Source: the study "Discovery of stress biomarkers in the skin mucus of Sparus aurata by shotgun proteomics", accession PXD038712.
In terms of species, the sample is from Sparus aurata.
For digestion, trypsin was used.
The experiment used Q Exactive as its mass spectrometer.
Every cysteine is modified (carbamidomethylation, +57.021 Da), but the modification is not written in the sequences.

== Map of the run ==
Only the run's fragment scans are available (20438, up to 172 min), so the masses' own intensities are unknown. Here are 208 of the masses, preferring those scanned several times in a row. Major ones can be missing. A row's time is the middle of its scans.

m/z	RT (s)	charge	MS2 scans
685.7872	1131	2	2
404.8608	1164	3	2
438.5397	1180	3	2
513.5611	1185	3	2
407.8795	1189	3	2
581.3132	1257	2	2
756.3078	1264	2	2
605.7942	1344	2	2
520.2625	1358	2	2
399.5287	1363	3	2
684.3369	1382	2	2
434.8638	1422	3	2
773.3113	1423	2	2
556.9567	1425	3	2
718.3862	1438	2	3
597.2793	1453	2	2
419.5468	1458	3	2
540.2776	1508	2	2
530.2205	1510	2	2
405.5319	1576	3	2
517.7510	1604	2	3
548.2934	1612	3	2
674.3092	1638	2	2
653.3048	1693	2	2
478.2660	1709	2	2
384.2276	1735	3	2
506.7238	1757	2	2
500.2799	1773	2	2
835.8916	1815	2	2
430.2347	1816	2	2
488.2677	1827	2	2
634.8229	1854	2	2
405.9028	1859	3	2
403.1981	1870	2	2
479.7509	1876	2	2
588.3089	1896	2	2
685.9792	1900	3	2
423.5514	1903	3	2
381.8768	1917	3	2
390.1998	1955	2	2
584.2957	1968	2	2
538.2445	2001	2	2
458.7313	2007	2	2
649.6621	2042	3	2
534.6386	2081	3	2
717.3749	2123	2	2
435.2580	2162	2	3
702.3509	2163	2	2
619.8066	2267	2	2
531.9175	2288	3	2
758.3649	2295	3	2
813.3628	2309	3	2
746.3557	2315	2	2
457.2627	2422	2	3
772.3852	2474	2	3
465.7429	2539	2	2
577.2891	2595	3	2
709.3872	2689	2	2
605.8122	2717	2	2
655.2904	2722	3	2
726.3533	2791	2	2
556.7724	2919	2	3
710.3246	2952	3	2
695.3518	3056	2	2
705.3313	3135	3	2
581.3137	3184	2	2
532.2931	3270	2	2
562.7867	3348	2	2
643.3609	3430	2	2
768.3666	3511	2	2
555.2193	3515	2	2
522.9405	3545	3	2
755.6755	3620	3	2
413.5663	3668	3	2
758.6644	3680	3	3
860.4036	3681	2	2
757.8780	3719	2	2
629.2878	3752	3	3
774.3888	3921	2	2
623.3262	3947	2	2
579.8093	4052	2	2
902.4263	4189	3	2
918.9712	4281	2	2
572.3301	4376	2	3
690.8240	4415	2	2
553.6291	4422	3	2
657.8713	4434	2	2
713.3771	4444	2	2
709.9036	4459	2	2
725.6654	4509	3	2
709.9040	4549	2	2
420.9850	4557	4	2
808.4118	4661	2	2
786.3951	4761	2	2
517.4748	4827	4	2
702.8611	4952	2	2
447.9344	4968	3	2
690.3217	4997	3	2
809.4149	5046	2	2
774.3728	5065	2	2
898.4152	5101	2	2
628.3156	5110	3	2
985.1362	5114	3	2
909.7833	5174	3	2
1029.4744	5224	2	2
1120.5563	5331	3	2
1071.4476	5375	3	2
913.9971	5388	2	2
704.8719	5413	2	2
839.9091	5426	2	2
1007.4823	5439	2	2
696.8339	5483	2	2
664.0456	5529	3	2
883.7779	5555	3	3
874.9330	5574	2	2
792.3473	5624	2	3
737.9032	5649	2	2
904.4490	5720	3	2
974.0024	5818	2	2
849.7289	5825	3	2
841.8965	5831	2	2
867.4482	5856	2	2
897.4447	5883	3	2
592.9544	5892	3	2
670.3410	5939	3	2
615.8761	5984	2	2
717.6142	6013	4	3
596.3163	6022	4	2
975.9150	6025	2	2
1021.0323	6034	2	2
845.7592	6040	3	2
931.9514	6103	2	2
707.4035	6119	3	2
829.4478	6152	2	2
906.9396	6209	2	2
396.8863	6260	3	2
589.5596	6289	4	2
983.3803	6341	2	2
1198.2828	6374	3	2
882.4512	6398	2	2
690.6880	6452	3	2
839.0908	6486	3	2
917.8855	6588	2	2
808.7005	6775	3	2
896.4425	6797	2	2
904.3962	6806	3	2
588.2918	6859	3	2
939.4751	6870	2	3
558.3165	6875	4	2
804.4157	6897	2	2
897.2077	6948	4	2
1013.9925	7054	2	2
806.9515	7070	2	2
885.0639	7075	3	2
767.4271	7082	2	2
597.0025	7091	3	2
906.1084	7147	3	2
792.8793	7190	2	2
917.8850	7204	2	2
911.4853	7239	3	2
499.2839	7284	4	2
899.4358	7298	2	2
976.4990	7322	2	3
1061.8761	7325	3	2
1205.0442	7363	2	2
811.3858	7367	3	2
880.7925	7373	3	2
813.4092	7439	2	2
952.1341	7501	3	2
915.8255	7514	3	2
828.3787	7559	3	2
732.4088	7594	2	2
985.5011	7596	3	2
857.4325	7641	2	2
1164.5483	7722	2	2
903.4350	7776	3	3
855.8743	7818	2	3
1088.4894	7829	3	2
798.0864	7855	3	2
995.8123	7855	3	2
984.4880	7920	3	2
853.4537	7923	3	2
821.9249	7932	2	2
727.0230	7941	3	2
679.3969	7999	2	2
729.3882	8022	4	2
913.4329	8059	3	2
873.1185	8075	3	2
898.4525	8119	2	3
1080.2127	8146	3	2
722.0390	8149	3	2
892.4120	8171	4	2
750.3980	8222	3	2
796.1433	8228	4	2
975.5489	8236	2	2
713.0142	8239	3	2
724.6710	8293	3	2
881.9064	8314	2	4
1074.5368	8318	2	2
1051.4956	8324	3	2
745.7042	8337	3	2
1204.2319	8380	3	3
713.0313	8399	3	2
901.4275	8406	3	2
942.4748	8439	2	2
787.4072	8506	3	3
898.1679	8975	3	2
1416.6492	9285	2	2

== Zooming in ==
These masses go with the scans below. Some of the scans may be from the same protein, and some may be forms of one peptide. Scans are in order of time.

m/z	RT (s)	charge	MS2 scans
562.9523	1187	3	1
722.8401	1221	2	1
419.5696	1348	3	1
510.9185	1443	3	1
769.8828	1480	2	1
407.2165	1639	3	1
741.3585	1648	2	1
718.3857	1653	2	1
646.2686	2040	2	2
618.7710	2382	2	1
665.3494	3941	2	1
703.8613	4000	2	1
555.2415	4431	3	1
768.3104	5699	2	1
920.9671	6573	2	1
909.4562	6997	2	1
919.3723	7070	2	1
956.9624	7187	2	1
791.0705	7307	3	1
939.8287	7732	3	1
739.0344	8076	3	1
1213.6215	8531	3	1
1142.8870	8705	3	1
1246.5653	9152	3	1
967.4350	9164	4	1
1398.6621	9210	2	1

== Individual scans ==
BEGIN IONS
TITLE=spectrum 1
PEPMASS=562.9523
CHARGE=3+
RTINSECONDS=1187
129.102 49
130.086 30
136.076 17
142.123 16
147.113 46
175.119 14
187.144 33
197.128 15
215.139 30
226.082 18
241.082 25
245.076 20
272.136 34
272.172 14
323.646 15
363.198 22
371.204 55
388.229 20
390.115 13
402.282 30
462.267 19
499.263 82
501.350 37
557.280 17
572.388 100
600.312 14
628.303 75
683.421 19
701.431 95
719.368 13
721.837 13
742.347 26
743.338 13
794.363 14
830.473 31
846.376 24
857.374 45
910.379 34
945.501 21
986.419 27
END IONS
Fragment assignments: [(147.113, "y1 +K"), (402.282, "y3 +RV"), (501.350, "y4 +V"), (572.388, "y5 +A"), (701.431, "y6 +E"), (830.473, "y7 +E"), (945.501, "y8 +D"), (272.136, "b2 +RD"), (371.204, "b3 +V"), (499.263, "b4 +Q"), (628.303, "b5 +E"), (742.347, "b6 +N"), (857.374, "b7 +D"), (986.419, "b8 +E"), (129.102, "y1-18"), (130.086, "y1-17"), (683.421, "y6-18"), (600.312, "a5"), (557.280, "precursor-17^3+"), (245.076, "internal-DE")]
Possible sequences: {"RDVQENDEEAVRVK": "high"}

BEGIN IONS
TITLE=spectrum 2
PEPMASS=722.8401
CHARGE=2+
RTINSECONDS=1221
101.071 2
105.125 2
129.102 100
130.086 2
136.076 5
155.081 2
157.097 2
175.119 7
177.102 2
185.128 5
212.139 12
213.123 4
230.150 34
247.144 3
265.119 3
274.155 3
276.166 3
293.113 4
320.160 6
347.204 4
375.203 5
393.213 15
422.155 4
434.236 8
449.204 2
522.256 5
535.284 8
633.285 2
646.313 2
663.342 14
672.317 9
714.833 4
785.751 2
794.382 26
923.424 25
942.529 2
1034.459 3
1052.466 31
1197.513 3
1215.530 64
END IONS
Fragment assignments: [(175.119, "y1 +R"), (276.166, "y2 +T"), (347.204, "y3 +A"), (434.236, "y4 +S"), (535.284, "y5 +T"), (663.342, "y6 +Q"), (794.382, "y7 +M"), (923.424, "y8 +E"), (1052.466, "y9 +E"), (1215.530, "y10 +Y"), (672.317, "y11^2+ +K"), (230.150, "b2 +TK"), (393.213, "b3 +Y"), (522.256, "b4 +E"), (646.313, "y6-17"), (1034.459, "y9-18"), (1197.513, "y10-18"), (212.139, "b2-18"), (213.123, "b2-17"), (375.203, "b3-18"), (633.285, "b5-18"), (265.119, "internal-YE-28"), (293.113, "internal-YE"), (422.155, "internal-YEE"), (101.071, "immonium Q"), (136.076, "immonium Y")]
Possible sequences: {"TKYEEMQTSATR": "high"}

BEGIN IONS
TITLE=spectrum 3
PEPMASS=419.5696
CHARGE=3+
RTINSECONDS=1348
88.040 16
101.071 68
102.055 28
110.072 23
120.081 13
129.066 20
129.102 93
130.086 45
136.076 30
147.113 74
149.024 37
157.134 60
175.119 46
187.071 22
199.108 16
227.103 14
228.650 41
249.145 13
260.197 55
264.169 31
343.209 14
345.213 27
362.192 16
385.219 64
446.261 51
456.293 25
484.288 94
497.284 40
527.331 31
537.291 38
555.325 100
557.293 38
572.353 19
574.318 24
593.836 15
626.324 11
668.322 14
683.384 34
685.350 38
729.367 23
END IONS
Fragment assignments: [(147.113, "y1 +K"), (260.197, "y2 +L"), (446.261, "y4 +GE"), (574.318, "y5 +Q"), (385.219, "b3 +LRD"), (484.288, "b4 +V"), (555.325, "b5 +A"), (683.384, "b6 +Q"), (129.102, "y1-18"), (130.086, "y1-17"), (557.293, "y5-17"), (685.350, "y6-17"), (456.293, "a4"), (527.331, "a5"), (187.071, "internal-GE"), (88.040, "immonium D"), (101.071, "immonium Q"), (102.055, "immonium E")]
Possible sequences: {"LRDVAQQGELK": "high"}

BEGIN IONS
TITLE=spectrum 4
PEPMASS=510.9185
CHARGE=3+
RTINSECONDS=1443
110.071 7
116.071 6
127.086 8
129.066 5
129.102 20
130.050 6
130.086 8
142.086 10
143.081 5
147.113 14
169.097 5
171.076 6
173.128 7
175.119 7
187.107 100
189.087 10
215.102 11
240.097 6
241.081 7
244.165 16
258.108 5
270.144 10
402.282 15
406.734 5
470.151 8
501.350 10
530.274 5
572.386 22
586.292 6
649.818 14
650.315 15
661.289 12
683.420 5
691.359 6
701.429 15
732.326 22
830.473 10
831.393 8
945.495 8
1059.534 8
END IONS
Relative to scan 1, this peptide measures about 156.10 Da lighter. Shared peaks include that scan's y1, y3, y4, y5, y6, y7 and y8. Shifted by that mass: scan 1's b3 to 215.102 (b2 here).
Fragment assignments: [(147.113, "y1 +K"), (402.282, "y3 +RV"), (501.350, "y4 +V"), (572.386, "y5 +A"), (701.429, "y6 +E"), (830.473, "y7 +E"), (945.495, "y8 +D"), (1059.534, "y9 +N"), (530.274, "y9^2+"), (215.102, "b2 +DV"), (129.102, "y1-18"), (130.086, "y1-17"), (683.420, "y6-18"), (406.734, "y7-18^2+"), (649.818, "y11-18^2+"), (650.315, "y11-17^2+"), (187.107, "a2"), (240.097, "internal-QE-18"), (258.108, "internal-QE")]
Possible sequences: {"DVQENDEEAVRVK": "high"}

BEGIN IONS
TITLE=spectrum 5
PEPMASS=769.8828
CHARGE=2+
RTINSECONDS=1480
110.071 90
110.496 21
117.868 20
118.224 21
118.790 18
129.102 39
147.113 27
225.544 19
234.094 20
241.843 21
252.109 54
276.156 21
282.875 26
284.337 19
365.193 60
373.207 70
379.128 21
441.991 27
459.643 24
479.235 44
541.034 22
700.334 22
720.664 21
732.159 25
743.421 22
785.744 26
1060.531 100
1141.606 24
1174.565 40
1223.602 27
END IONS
Fragment assignments: [(147.113, "y1 +K"), (276.156, "y2 +E"), (373.207, "y3 +P"), (1060.531, "y10"), (1174.565, "y11 +N"), (365.193, "b3 +NLH"), (479.235, "b4 +N"), (129.102, "y1-18"), (252.109, "internal-HN"), (110.071, "immonium H")]
Possible sequences: {"NLHNPPTASYAPEK": "fairly high"}

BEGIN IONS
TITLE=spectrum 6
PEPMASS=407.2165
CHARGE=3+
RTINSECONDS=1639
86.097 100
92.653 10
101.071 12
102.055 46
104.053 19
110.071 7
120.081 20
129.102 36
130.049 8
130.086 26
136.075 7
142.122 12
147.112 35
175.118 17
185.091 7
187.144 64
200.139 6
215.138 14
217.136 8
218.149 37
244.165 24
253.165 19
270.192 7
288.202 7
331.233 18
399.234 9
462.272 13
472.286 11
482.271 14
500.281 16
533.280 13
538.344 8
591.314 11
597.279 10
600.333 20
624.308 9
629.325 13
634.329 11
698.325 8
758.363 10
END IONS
Fragment assignments: [(147.112, "y1 +K"), (218.149, "y2 +A"), (331.233, "y3 +L"), (462.272, "y4 +M"), (591.314, "y5 +E"), (270.192, "b2 +LR"), (399.234, "b3 +E"), (500.281, "b4 +T"), (629.325, "b5 +E"), (758.363, "b6 +E"), (129.102, "y1-18"), (130.086, "y1-17"), (200.139, "y2-18"), (253.165, "b2-17"), (482.271, "b4-18"), (472.286, "a4"), (86.097, "immonium L/I"), (102.055, "immonium E"), (104.053, "immonium M")]
Possible sequences: {"LRETEEMLAK": "high"}

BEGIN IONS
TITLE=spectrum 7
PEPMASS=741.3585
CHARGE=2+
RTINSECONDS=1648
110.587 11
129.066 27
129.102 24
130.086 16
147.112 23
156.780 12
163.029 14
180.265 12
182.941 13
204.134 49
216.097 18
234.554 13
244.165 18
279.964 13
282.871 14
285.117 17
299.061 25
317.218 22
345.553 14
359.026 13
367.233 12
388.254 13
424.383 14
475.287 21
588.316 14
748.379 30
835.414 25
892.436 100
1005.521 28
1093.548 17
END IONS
Fragment assignments: [(147.112, "y1 +K"), (204.134, "y2 +G"), (317.218, "y3 +I"), (388.254, "y4 +A"), (475.287, "y5 +S"), (748.379, "y8 +SGE"), (835.414, "y9 +S"), (892.436, "y10 +G"), (1005.521, "y11 +L"), (129.066, "b2 +GA"), (216.097, "b3 +S"), (129.102, "y1-18"), (130.086, "y1-17"), (285.117, "b4-18")]
Possible sequences: {"GASSSSLGSSGESAIGK": "high"}

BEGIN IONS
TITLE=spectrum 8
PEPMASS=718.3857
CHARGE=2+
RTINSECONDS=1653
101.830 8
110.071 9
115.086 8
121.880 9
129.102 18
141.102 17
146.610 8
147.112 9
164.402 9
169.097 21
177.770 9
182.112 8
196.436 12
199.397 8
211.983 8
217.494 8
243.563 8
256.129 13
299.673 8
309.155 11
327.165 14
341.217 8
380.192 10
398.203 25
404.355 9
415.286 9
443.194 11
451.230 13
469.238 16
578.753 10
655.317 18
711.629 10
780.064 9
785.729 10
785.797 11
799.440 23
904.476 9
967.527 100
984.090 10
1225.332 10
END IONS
Fragment assignments: [(799.440, "y8"), (967.527, "y10 +PA"), (169.097, "b2 +AP"), (327.165, "b4 +AS"), (398.203, "b5 +A"), (469.238, "b6 +A"), (309.155, "b4-18"), (380.192, "b5-18"), (451.230, "b6-18"), (141.102, "a2"), (256.129, "internal-PAS")]
Possible sequences: {"APASAAPAPTAAVGQR": "fairly high"}

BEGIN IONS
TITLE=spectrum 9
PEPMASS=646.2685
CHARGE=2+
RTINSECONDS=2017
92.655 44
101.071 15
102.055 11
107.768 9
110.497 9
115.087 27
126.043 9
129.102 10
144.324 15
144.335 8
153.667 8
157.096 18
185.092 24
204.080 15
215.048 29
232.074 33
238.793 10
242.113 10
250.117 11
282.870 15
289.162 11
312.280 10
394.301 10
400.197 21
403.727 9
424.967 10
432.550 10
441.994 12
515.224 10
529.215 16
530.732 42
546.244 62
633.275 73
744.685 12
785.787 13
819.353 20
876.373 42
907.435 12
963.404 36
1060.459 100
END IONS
Fragment assignments: [(289.162, "y3 +GGR"), (546.244, "y5 +PC"), (633.275, "y6 +S"), (819.353, "y7 +W"), (876.373, "y8 +G"), (963.404, "y9 +S"), (1060.459, "y10 +P"), (530.732, "y10^2+"), (232.074, "b2 +AC"), (529.215, "y5-17"), (204.080, "a2"), (157.096, "internal-PS-28"), (185.092, "internal-PS"), (242.113, "internal-PSG"), (515.224, "internal-PSGWS")]
Possible sequences: {"ACPSGWSPCGGR": "high"}

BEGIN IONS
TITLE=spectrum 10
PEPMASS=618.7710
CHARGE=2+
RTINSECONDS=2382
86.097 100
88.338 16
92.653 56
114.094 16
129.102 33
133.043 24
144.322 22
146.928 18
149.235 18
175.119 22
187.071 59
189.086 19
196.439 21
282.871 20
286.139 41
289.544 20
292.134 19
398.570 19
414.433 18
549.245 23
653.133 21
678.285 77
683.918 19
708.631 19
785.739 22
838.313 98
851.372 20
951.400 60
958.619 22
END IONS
Fragment assignments: [(175.119, "y1 +R"), (549.245, "y4 +ENM"), (678.285, "y5 +E"), (838.313, "y6 +C"), (951.400, "y7 +L"), (187.071, "b2 +EG"), (286.139, "b3 +V"), (86.097, "immonium L/I"), (133.043, "immonium C(cam)")]
Possible sequences: {"EGVLCEENMR": "high"}

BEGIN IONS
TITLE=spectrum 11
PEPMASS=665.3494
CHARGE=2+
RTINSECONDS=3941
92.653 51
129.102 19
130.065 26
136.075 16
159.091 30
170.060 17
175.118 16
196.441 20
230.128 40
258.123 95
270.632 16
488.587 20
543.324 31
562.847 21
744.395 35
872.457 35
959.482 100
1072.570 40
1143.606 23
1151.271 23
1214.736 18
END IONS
Fragment assignments: [(175.118, "y1 +R"), (543.324, "y5"), (744.395, "y7 +SN"), (872.457, "y8 +Q"), (959.482, "y9 +S"), (1072.570, "y10 +L"), (1143.606, "y11 +A"), (258.123, "b2 +WA"), (230.128, "a2"), (159.091, "immonium W")]
Possible sequences: {"WALSQSNPSALR": "high"}

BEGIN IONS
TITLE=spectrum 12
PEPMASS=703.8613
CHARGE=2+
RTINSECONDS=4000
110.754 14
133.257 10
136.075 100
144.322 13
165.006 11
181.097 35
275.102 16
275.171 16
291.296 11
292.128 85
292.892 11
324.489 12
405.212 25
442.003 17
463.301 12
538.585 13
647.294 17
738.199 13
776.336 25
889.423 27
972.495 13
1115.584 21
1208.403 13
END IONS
Fragment assignments: [(275.171, "y2 +QK"), (647.294, "y5 +EEN"), (776.336, "y6 +E"), (889.423, "y7 +I"), (1115.584, "y9 +LL"), (292.128, "b2 +YQ"), (405.212, "b3 +L"), (275.102, "b2-17"), (136.075, "immonium Y")]
Possible sequences: {"YQLLIEEENQK": "high"}

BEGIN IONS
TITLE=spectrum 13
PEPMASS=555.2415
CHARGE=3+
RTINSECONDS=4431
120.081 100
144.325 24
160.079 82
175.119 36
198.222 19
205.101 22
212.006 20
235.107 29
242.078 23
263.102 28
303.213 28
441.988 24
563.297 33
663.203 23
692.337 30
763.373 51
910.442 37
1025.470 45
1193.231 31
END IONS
Fragment assignments: [(303.213, "y2 +RK"), (563.297, "y4 +ME"), (692.337, "y5 +E"), (763.373, "y6 +A"), (910.442, "y7 +F"), (1025.470, "y8 +D"), (205.101, "a2"), (235.107, "internal-DF-28"), (263.102, "internal-DF"), (120.081, "immonium F")]
Possible sequences: {"MTGSDFDFAEMERK": "fairly high"}

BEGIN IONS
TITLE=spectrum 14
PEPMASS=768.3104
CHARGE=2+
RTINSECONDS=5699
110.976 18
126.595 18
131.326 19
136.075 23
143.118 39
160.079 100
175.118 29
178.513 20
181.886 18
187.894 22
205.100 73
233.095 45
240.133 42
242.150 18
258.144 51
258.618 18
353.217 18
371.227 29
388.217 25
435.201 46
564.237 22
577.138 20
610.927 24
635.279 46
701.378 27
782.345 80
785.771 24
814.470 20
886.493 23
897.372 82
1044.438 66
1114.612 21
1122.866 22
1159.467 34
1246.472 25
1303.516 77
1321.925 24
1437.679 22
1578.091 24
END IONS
Compared with scan 13, the neutral mass is about 128.10 Da lighter. Shifted by that mass: scan 13's y2 to 175.118 (y1 here), y4 to 435.201 (y3 here), y5 to 564.237 (y4 here), y6 to 635.279 (y5 here), y7 to 782.345 (y6 here).
Fragment assignments: [(175.118, "y1 +R"), (435.201, "y3 +ME"), (564.237, "y4 +E"), (635.279, "y5 +A"), (782.345, "y6 +F"), (897.372, "y7 +D"), (1044.438, "y8 +F"), (1159.467, "y9 +D"), (1303.516, "y11 +GS"), (233.095, "b2 +MT"), (205.100, "a2")]
Possible sequences: {"MTGSDFDFAEMER": "high"}

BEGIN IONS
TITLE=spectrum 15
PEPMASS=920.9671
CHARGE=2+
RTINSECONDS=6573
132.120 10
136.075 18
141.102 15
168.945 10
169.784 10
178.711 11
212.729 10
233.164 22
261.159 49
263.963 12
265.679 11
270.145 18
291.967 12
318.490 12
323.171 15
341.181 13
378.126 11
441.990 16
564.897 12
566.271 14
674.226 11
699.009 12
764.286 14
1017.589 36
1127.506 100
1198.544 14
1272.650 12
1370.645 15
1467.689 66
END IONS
Fragment assignments: [(566.271, "y5"), (1127.506, "y10"), (1198.544, "y11 +A"), (1370.645, "y13 +AT"), (1467.689, "y14 +P"), (261.159, "b2 +FL"), (233.164, "a2"), (270.145, "internal-PAT"), (341.181, "internal-PATA"), (136.075, "immonium Y")]
Possible sequences: {"FLIPATAPTSFEGNYGR": "fairly high"}

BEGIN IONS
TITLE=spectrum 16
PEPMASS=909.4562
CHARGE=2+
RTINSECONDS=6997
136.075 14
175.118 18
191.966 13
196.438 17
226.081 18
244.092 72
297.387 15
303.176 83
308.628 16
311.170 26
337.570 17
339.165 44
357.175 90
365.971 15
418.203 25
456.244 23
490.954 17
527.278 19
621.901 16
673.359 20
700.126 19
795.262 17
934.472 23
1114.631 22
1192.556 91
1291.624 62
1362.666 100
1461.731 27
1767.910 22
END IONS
Fragment assignments: [(175.118, "y1 +R"), (303.176, "y2 +Q"), (418.203, "y3 +D"), (673.359, "y6 +AAL"), (934.472, "y8 +NF"), (1192.556, "y10 +EE"), (1291.624, "y11 +V"), (1362.666, "y12 +A"), (1461.731, "y13 +V"), (244.092, "b2 +EN"), (357.175, "b3 +L"), (456.244, "b4 +V"), (527.278, "b5 +A"), (226.081, "b2-18"), (339.165, "b3-18")]
Possible sequences: {"ENLVAVEENFAALDQR": "high"}

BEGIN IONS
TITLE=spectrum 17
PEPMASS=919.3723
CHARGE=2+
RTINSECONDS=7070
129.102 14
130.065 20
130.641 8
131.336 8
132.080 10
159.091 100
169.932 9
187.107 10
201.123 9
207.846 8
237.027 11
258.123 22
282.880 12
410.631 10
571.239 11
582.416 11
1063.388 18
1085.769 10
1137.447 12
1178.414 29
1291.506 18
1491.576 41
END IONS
Fragment assignments: [(1063.388, "b9"), (1178.414, "b10 +D"), (1291.506, "b11 +L"), (1491.576, "b13 +EA"), (258.123, "internal-AW"), (159.091, "immonium W")]
Possible sequences: {"KEEDEDDMADLEAWAA": "fairly high"}

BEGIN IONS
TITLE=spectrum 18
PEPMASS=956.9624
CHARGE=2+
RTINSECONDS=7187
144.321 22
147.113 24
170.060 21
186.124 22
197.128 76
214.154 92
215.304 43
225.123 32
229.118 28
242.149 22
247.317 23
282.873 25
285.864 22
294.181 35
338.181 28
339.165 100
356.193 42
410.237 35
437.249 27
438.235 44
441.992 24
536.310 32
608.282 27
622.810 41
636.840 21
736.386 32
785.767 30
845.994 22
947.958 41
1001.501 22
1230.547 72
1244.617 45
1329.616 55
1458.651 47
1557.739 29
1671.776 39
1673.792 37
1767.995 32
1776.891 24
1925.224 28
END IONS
Fragment assignments: [(147.113, "y1 +K"), (294.181, "y2 +F"), (536.310, "y4 +EI"), (736.386, "y6 +AE"), (1230.547, "y10"), (1329.616, "y11 +V"), (1458.651, "y12 +E"), (1557.739, "y13 +V"), (1671.776, "y14 +N"), (242.149, "b2 +QI"), (356.193, "b3 +N"), (225.123, "b2-17"), (338.181, "b3-18"), (339.165, "b3-17"), (437.249, "b4-18"), (438.235, "b4-17"), (214.154, "a2"), (947.958, "precursor-18^2+"), (229.118, "internal-VE")]
Possible sequences: {"QINVEVDDTYAEEIFK": "high"}

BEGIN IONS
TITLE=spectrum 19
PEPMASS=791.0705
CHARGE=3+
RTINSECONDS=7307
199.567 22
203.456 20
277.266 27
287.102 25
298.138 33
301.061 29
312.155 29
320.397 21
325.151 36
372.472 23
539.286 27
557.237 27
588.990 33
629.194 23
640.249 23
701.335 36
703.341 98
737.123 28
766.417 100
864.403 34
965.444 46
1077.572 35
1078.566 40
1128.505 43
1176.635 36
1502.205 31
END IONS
Fragment assignments: [(703.341, "y6"), (701.335, "y20^3+"), (766.417, "b8"), (1077.572, "b11 +PVD"), (539.286, "b11^2+"), (1176.635, "b12 +V"), (298.138, "internal-PAE"), (312.155, "internal-DPV"), (557.237, "internal-PAEMQ"), (1078.566, "b11 iso1")]
Possible sequences: {"RLGPGGLDPVDVYESLPAEMQK": "low"}

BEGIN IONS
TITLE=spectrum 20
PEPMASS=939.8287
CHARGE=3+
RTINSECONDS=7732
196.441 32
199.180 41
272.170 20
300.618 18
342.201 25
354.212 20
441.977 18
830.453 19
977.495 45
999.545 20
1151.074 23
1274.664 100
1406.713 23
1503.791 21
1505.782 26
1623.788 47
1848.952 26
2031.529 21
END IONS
Fragment assignments: [(272.170, "y2 +PR"), (977.495, "y8"), (1274.664, "y11 +PTV"), (342.201, "b3 +LLD"), (199.180, "a2"), (354.212, "internal-KQP")]
Possible sequences: {"LLDFGNLSNLQVTQPTVGMNFKQPR": "low"}

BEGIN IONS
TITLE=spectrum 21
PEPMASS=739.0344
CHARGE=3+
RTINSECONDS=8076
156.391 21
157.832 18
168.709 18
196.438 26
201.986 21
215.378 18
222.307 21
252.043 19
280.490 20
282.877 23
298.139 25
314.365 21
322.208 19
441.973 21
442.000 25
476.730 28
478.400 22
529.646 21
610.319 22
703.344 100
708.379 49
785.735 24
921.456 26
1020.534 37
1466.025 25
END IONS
Fragment assignments: [(703.344, "y6"), (610.319, "b7"), (921.456, "b10 +PVD"), (1020.534, "b11 +V"), (298.139, "internal-PAE")]
Possible sequences: {"LGPGGLDPVDVYESLPAEMQK": "low"}

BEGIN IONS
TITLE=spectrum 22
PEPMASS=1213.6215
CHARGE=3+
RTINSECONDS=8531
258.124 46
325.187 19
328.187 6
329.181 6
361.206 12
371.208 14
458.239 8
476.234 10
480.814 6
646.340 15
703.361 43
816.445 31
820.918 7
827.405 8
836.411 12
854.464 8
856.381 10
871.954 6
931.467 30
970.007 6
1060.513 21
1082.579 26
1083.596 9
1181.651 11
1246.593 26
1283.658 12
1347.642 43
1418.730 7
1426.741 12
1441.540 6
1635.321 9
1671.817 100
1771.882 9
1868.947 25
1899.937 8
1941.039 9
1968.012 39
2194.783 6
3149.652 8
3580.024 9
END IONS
Fragment assignments: [(361.206, "y3 +DVK"), (476.234, "y4 +D"), (646.340, "y6 +GL"), (703.361, "y7 +G"), (816.445, "y8 +I"), (931.467, "y9 +D"), (1060.513, "y10 +E"), (1246.593, "y11 +W"), (1347.642, "y12 +T"), (1671.817, "y15 +PNI"), (836.411, "y15^2+"), (1899.937, "y17 +EV"), (1426.741, "y26^2+"), (258.124, "b2 +WA"), (371.208, "b3 +L"), (458.239, "b4 +S"), (820.918, "b15^2+"), (1868.947, "b17 +VE"), (1968.012, "b18 +V"), (827.405, "y15-18^2+"), (325.187, "internal-PNI"), (328.187, "internal-VVE"), (329.181, "internal-LSQ")]
Possible sequences: {"WALSQSNPSALRETVVEVPNITWEDIGGLDDVK": "high"}

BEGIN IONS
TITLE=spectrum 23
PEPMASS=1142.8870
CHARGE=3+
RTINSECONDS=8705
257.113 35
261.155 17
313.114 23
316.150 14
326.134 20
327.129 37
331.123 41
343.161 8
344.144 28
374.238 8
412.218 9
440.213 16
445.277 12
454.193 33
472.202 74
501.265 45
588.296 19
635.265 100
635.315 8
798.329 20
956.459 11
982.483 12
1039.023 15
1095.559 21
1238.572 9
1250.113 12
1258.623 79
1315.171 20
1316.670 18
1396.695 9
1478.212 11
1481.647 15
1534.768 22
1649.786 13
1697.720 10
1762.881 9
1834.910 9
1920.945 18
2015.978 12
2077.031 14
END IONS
Fragment assignments: [(501.265, "y4"), (588.296, "y5 +S"), (1534.768, "y13"), (1649.786, "y14 +D"), (1762.881, "y15 +L"), (1920.945, "y17 +SA"), (2077.031, "y19 +GV"), (1039.023, "y19^2+"), (1095.559, "y20^2+ +I"), (1258.623, "y23^2+ +PND"), (1315.171, "y24^2+ +L"), (1396.695, "y25^2+ +Y"), (257.113, "b2 +[Acetyl]-VD"), (344.144, "b3 +S"), (472.202, "b4 +Q"), (635.265, "b5 +Y"), (798.329, "b6 +Y"), (1250.113, "y23-17^2+"), (326.134, "b3-18"), (454.193, "b4-18"), (316.150, "a3"), (313.114, "internal-DSQ-18"), (327.129, "internal-PND"), (331.123, "internal-DSQ"), (343.161, "internal-NDI"), (440.213, "internal-LPND")]
Possible sequences: {"[Acetyl]-VDSQYYLPNDIGVSALDCGEAFRLLSPQEK": "fairly high"}

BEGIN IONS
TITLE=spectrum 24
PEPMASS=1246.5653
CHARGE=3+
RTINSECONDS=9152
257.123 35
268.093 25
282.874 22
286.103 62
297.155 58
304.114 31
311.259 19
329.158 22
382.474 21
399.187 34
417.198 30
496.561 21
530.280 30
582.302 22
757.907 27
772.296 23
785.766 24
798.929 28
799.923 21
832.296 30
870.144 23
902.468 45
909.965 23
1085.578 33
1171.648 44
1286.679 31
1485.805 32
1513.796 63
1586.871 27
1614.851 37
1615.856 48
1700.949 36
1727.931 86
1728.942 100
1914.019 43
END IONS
Fragment assignments: [(304.114, "b3 +DST"), (417.198, "b4 +L"), (530.280, "b5 +I"), (902.468, "b8 +MQL"), (1171.648, "b10 +LR"), (1286.679, "b11 +D"), (1513.796, "b13 +NL"), (1614.851, "b14 +T"), (1727.931, "b15 +L"), (1914.019, "b16 +W"), (297.155, "y3-18"), (286.103, "b3-18"), (399.187, "b4-18"), (798.929, "b14-18^2+"), (1485.805, "a13"), (257.123, "internal-QQ"), (1615.856, "b14 iso1"), (1728.942, "b15 iso1")]
Possible sequences: {"DSTLIMQLLRDNLTLWTSDSCQADGEDSEQQPA": "fairly high"}

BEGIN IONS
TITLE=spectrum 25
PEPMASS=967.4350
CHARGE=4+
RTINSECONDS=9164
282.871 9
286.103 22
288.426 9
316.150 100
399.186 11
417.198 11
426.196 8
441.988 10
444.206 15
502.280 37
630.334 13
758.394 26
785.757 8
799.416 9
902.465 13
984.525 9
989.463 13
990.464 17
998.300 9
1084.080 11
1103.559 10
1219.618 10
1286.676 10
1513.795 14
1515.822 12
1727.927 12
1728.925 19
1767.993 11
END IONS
Against scan 24, the neutral mass is about 129.04 Da heavier. Shared peaks include scan 24's b4, b8, b11, b13 and b15.
Fragment assignments: [(316.150, "y3 +PAE"), (444.206, "y4 +Q"), (417.198, "b4"), (902.465, "b8"), (1286.676, "b11 +LRD"), (1513.795, "b13 +NL"), (1727.927, "b15 +TL"), (426.196, "y4-18"), (286.103, "b3-18"), (399.186, "b4-18"), (799.416, "b14-17^2+"), (1728.925, "b15 iso1")]
Possible sequences: {"DSTLIMQLLRDNLTLWTSDSCQADGEDSEQQPAE": "low"}

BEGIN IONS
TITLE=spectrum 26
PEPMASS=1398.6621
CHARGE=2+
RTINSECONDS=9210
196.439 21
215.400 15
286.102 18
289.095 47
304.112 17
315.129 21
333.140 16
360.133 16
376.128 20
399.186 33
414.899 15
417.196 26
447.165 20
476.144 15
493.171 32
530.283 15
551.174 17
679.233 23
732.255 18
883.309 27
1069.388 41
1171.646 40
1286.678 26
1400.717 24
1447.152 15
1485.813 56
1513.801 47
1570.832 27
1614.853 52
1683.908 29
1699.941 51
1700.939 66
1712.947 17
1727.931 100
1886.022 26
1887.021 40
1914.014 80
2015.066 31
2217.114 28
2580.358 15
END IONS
Against scan 24, the neutral mass is about 941.36 Da lighter. Shared peaks include scan 24's b4, b5, b10, b11, b13, b14, b15 and b16.
Fragment assignments: [(333.140, "y3 +QAD"), (493.171, "y4 +C"), (883.309, "y8"), (1069.388, "y9 +W"), (304.112, "b3 +DST"), (417.196, "b4 +L"), (530.283, "b5 +I"), (1171.646, "b10"), (1286.678, "b11 +D"), (1400.717, "b12 +N"), (1513.801, "b13 +L"), (1614.853, "b14 +T"), (1727.931, "b15 +L"), (1914.014, "b16 +W"), (2015.066, "b17 +T"), (2217.114, "b19 +SD"), (315.129, "y3-18"), (476.144, "y4-17"), (286.102, "b3-18"), (399.186, "b4-18"), (1485.813, "a13"), (1699.941, "a15"), (1886.022, "a16"), (289.095, "internal-CQ"), (360.133, "internal-CQA"), (376.128, "internal-SCQ"), (447.165, "internal-SCQA"), (1700.939, "a15 iso1"), (1887.021, "a16 iso1")]
Possible sequences: {"DSTLIMQLLRDNLTLWTSDSCQAD": "high"}

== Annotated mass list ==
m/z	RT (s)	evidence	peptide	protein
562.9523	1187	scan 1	RDVQENDEEAVRVK	PSMD11
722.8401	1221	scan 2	TKYEEMQTSATR	Cytoskeletal type II keratin 8 (A0A1S6JYS2)
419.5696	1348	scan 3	LRDVAQQGELK	GOLGA4
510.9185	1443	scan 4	DVQENDEEAVRVK	PSMD11
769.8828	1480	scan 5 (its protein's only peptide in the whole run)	NLHNPPTASYAPEK	AADAT (rests on one peptide)
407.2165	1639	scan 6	LRETEEMLAK	chmp4ba
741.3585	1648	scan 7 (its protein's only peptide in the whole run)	GASSSSLGSSGESAIGK	PAN2 (rests on one peptide)
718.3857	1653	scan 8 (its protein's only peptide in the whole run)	APASAAPAPTAAVGQR	LSM14A (rests on one peptide)
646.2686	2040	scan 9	ACPSGWSPCGGR	Galactose-specific lectin nattectin-like (A0A671YZV5)
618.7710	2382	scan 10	EGVLCEENMR	EEF2
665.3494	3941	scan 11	WALSQSNPSALR	VCP
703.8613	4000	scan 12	YQLLIEEENQK	UCHL5
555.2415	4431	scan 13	MTGSDFDFAEMERK	GDI2
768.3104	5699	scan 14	MTGSDFDFAEMER	GDI2
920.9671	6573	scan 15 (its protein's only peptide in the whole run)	FLIPATAPTSFEGNYGR	arrdc1a (rests on one peptide)
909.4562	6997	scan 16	ENLVAVEENFAALDQR	DCTN2
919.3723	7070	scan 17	KEEDEDDMADLEAWAA	chmp4ba
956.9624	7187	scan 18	QINVEVDDTYAEEIFK	PLCD1
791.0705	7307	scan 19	RLGPGGLDPVDVYESLPAEMQK (uncertain)	CDC37, if the peptide is right
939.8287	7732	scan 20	LLDFGNLSNLQVTQPTVGMNFKQPR (uncertain)	RPS17, if the peptide is right
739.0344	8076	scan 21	LGPGGLDPVDVYESLPAEMQK (uncertain)	CDC37, if the peptide is right
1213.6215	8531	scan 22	WALSQSNPSALRETVVEVPNITWEDIGGLDDVK	VCP
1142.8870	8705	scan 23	[Acetyl]-VDSQYYLPNDIGVSALDCGEAFRLLSPQEK	DPP3
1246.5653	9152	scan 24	DSTLIMQLLRDNLTLWTSDSCQADGEDSEQQPA	ywhaz
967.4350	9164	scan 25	DSTLIMQLLRDNLTLWTSDSCQADGEDSEQQPAE (uncertain)	ywhaz, if the peptide is right
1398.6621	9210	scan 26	DSTLIMQLLRDNLTLWTSDSCQAD	ywhaz

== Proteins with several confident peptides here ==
- Scans 1 and 4: 2 peptides of Proteasome 26S subunit, non-ATPase 11b (PSMD11, A0A671XNT5). These scans cover residues 33-46 of its 422 residues.
- Scans 6 and 17: 2 peptides of Charged multivesicular body protein 4c-like (chmp4ba, A0A671UQ97). These scans cover residues 27-36 and 204-219 of its 220 residues.
- Scans 11 and 22: 2 peptides of Transitional endoplasmic reticulum ATPase (VCP, A0A671VWG5). These scans cover residues 454-486 of its 806 residues.
- Scans 13 and 14: 2 peptides of Rab GDP dissociation inhibitor (GDI2, A0A671WSN2). These scans cover residues 424-437 of its 446 residues.
- Scans 24 and 26: 2 peptides of 14-3-3 domain-containing protein (ywhaz, A0A671TNW1). These scans cover residues 214-246 of its 247 residues. Scan 25 may belong here too.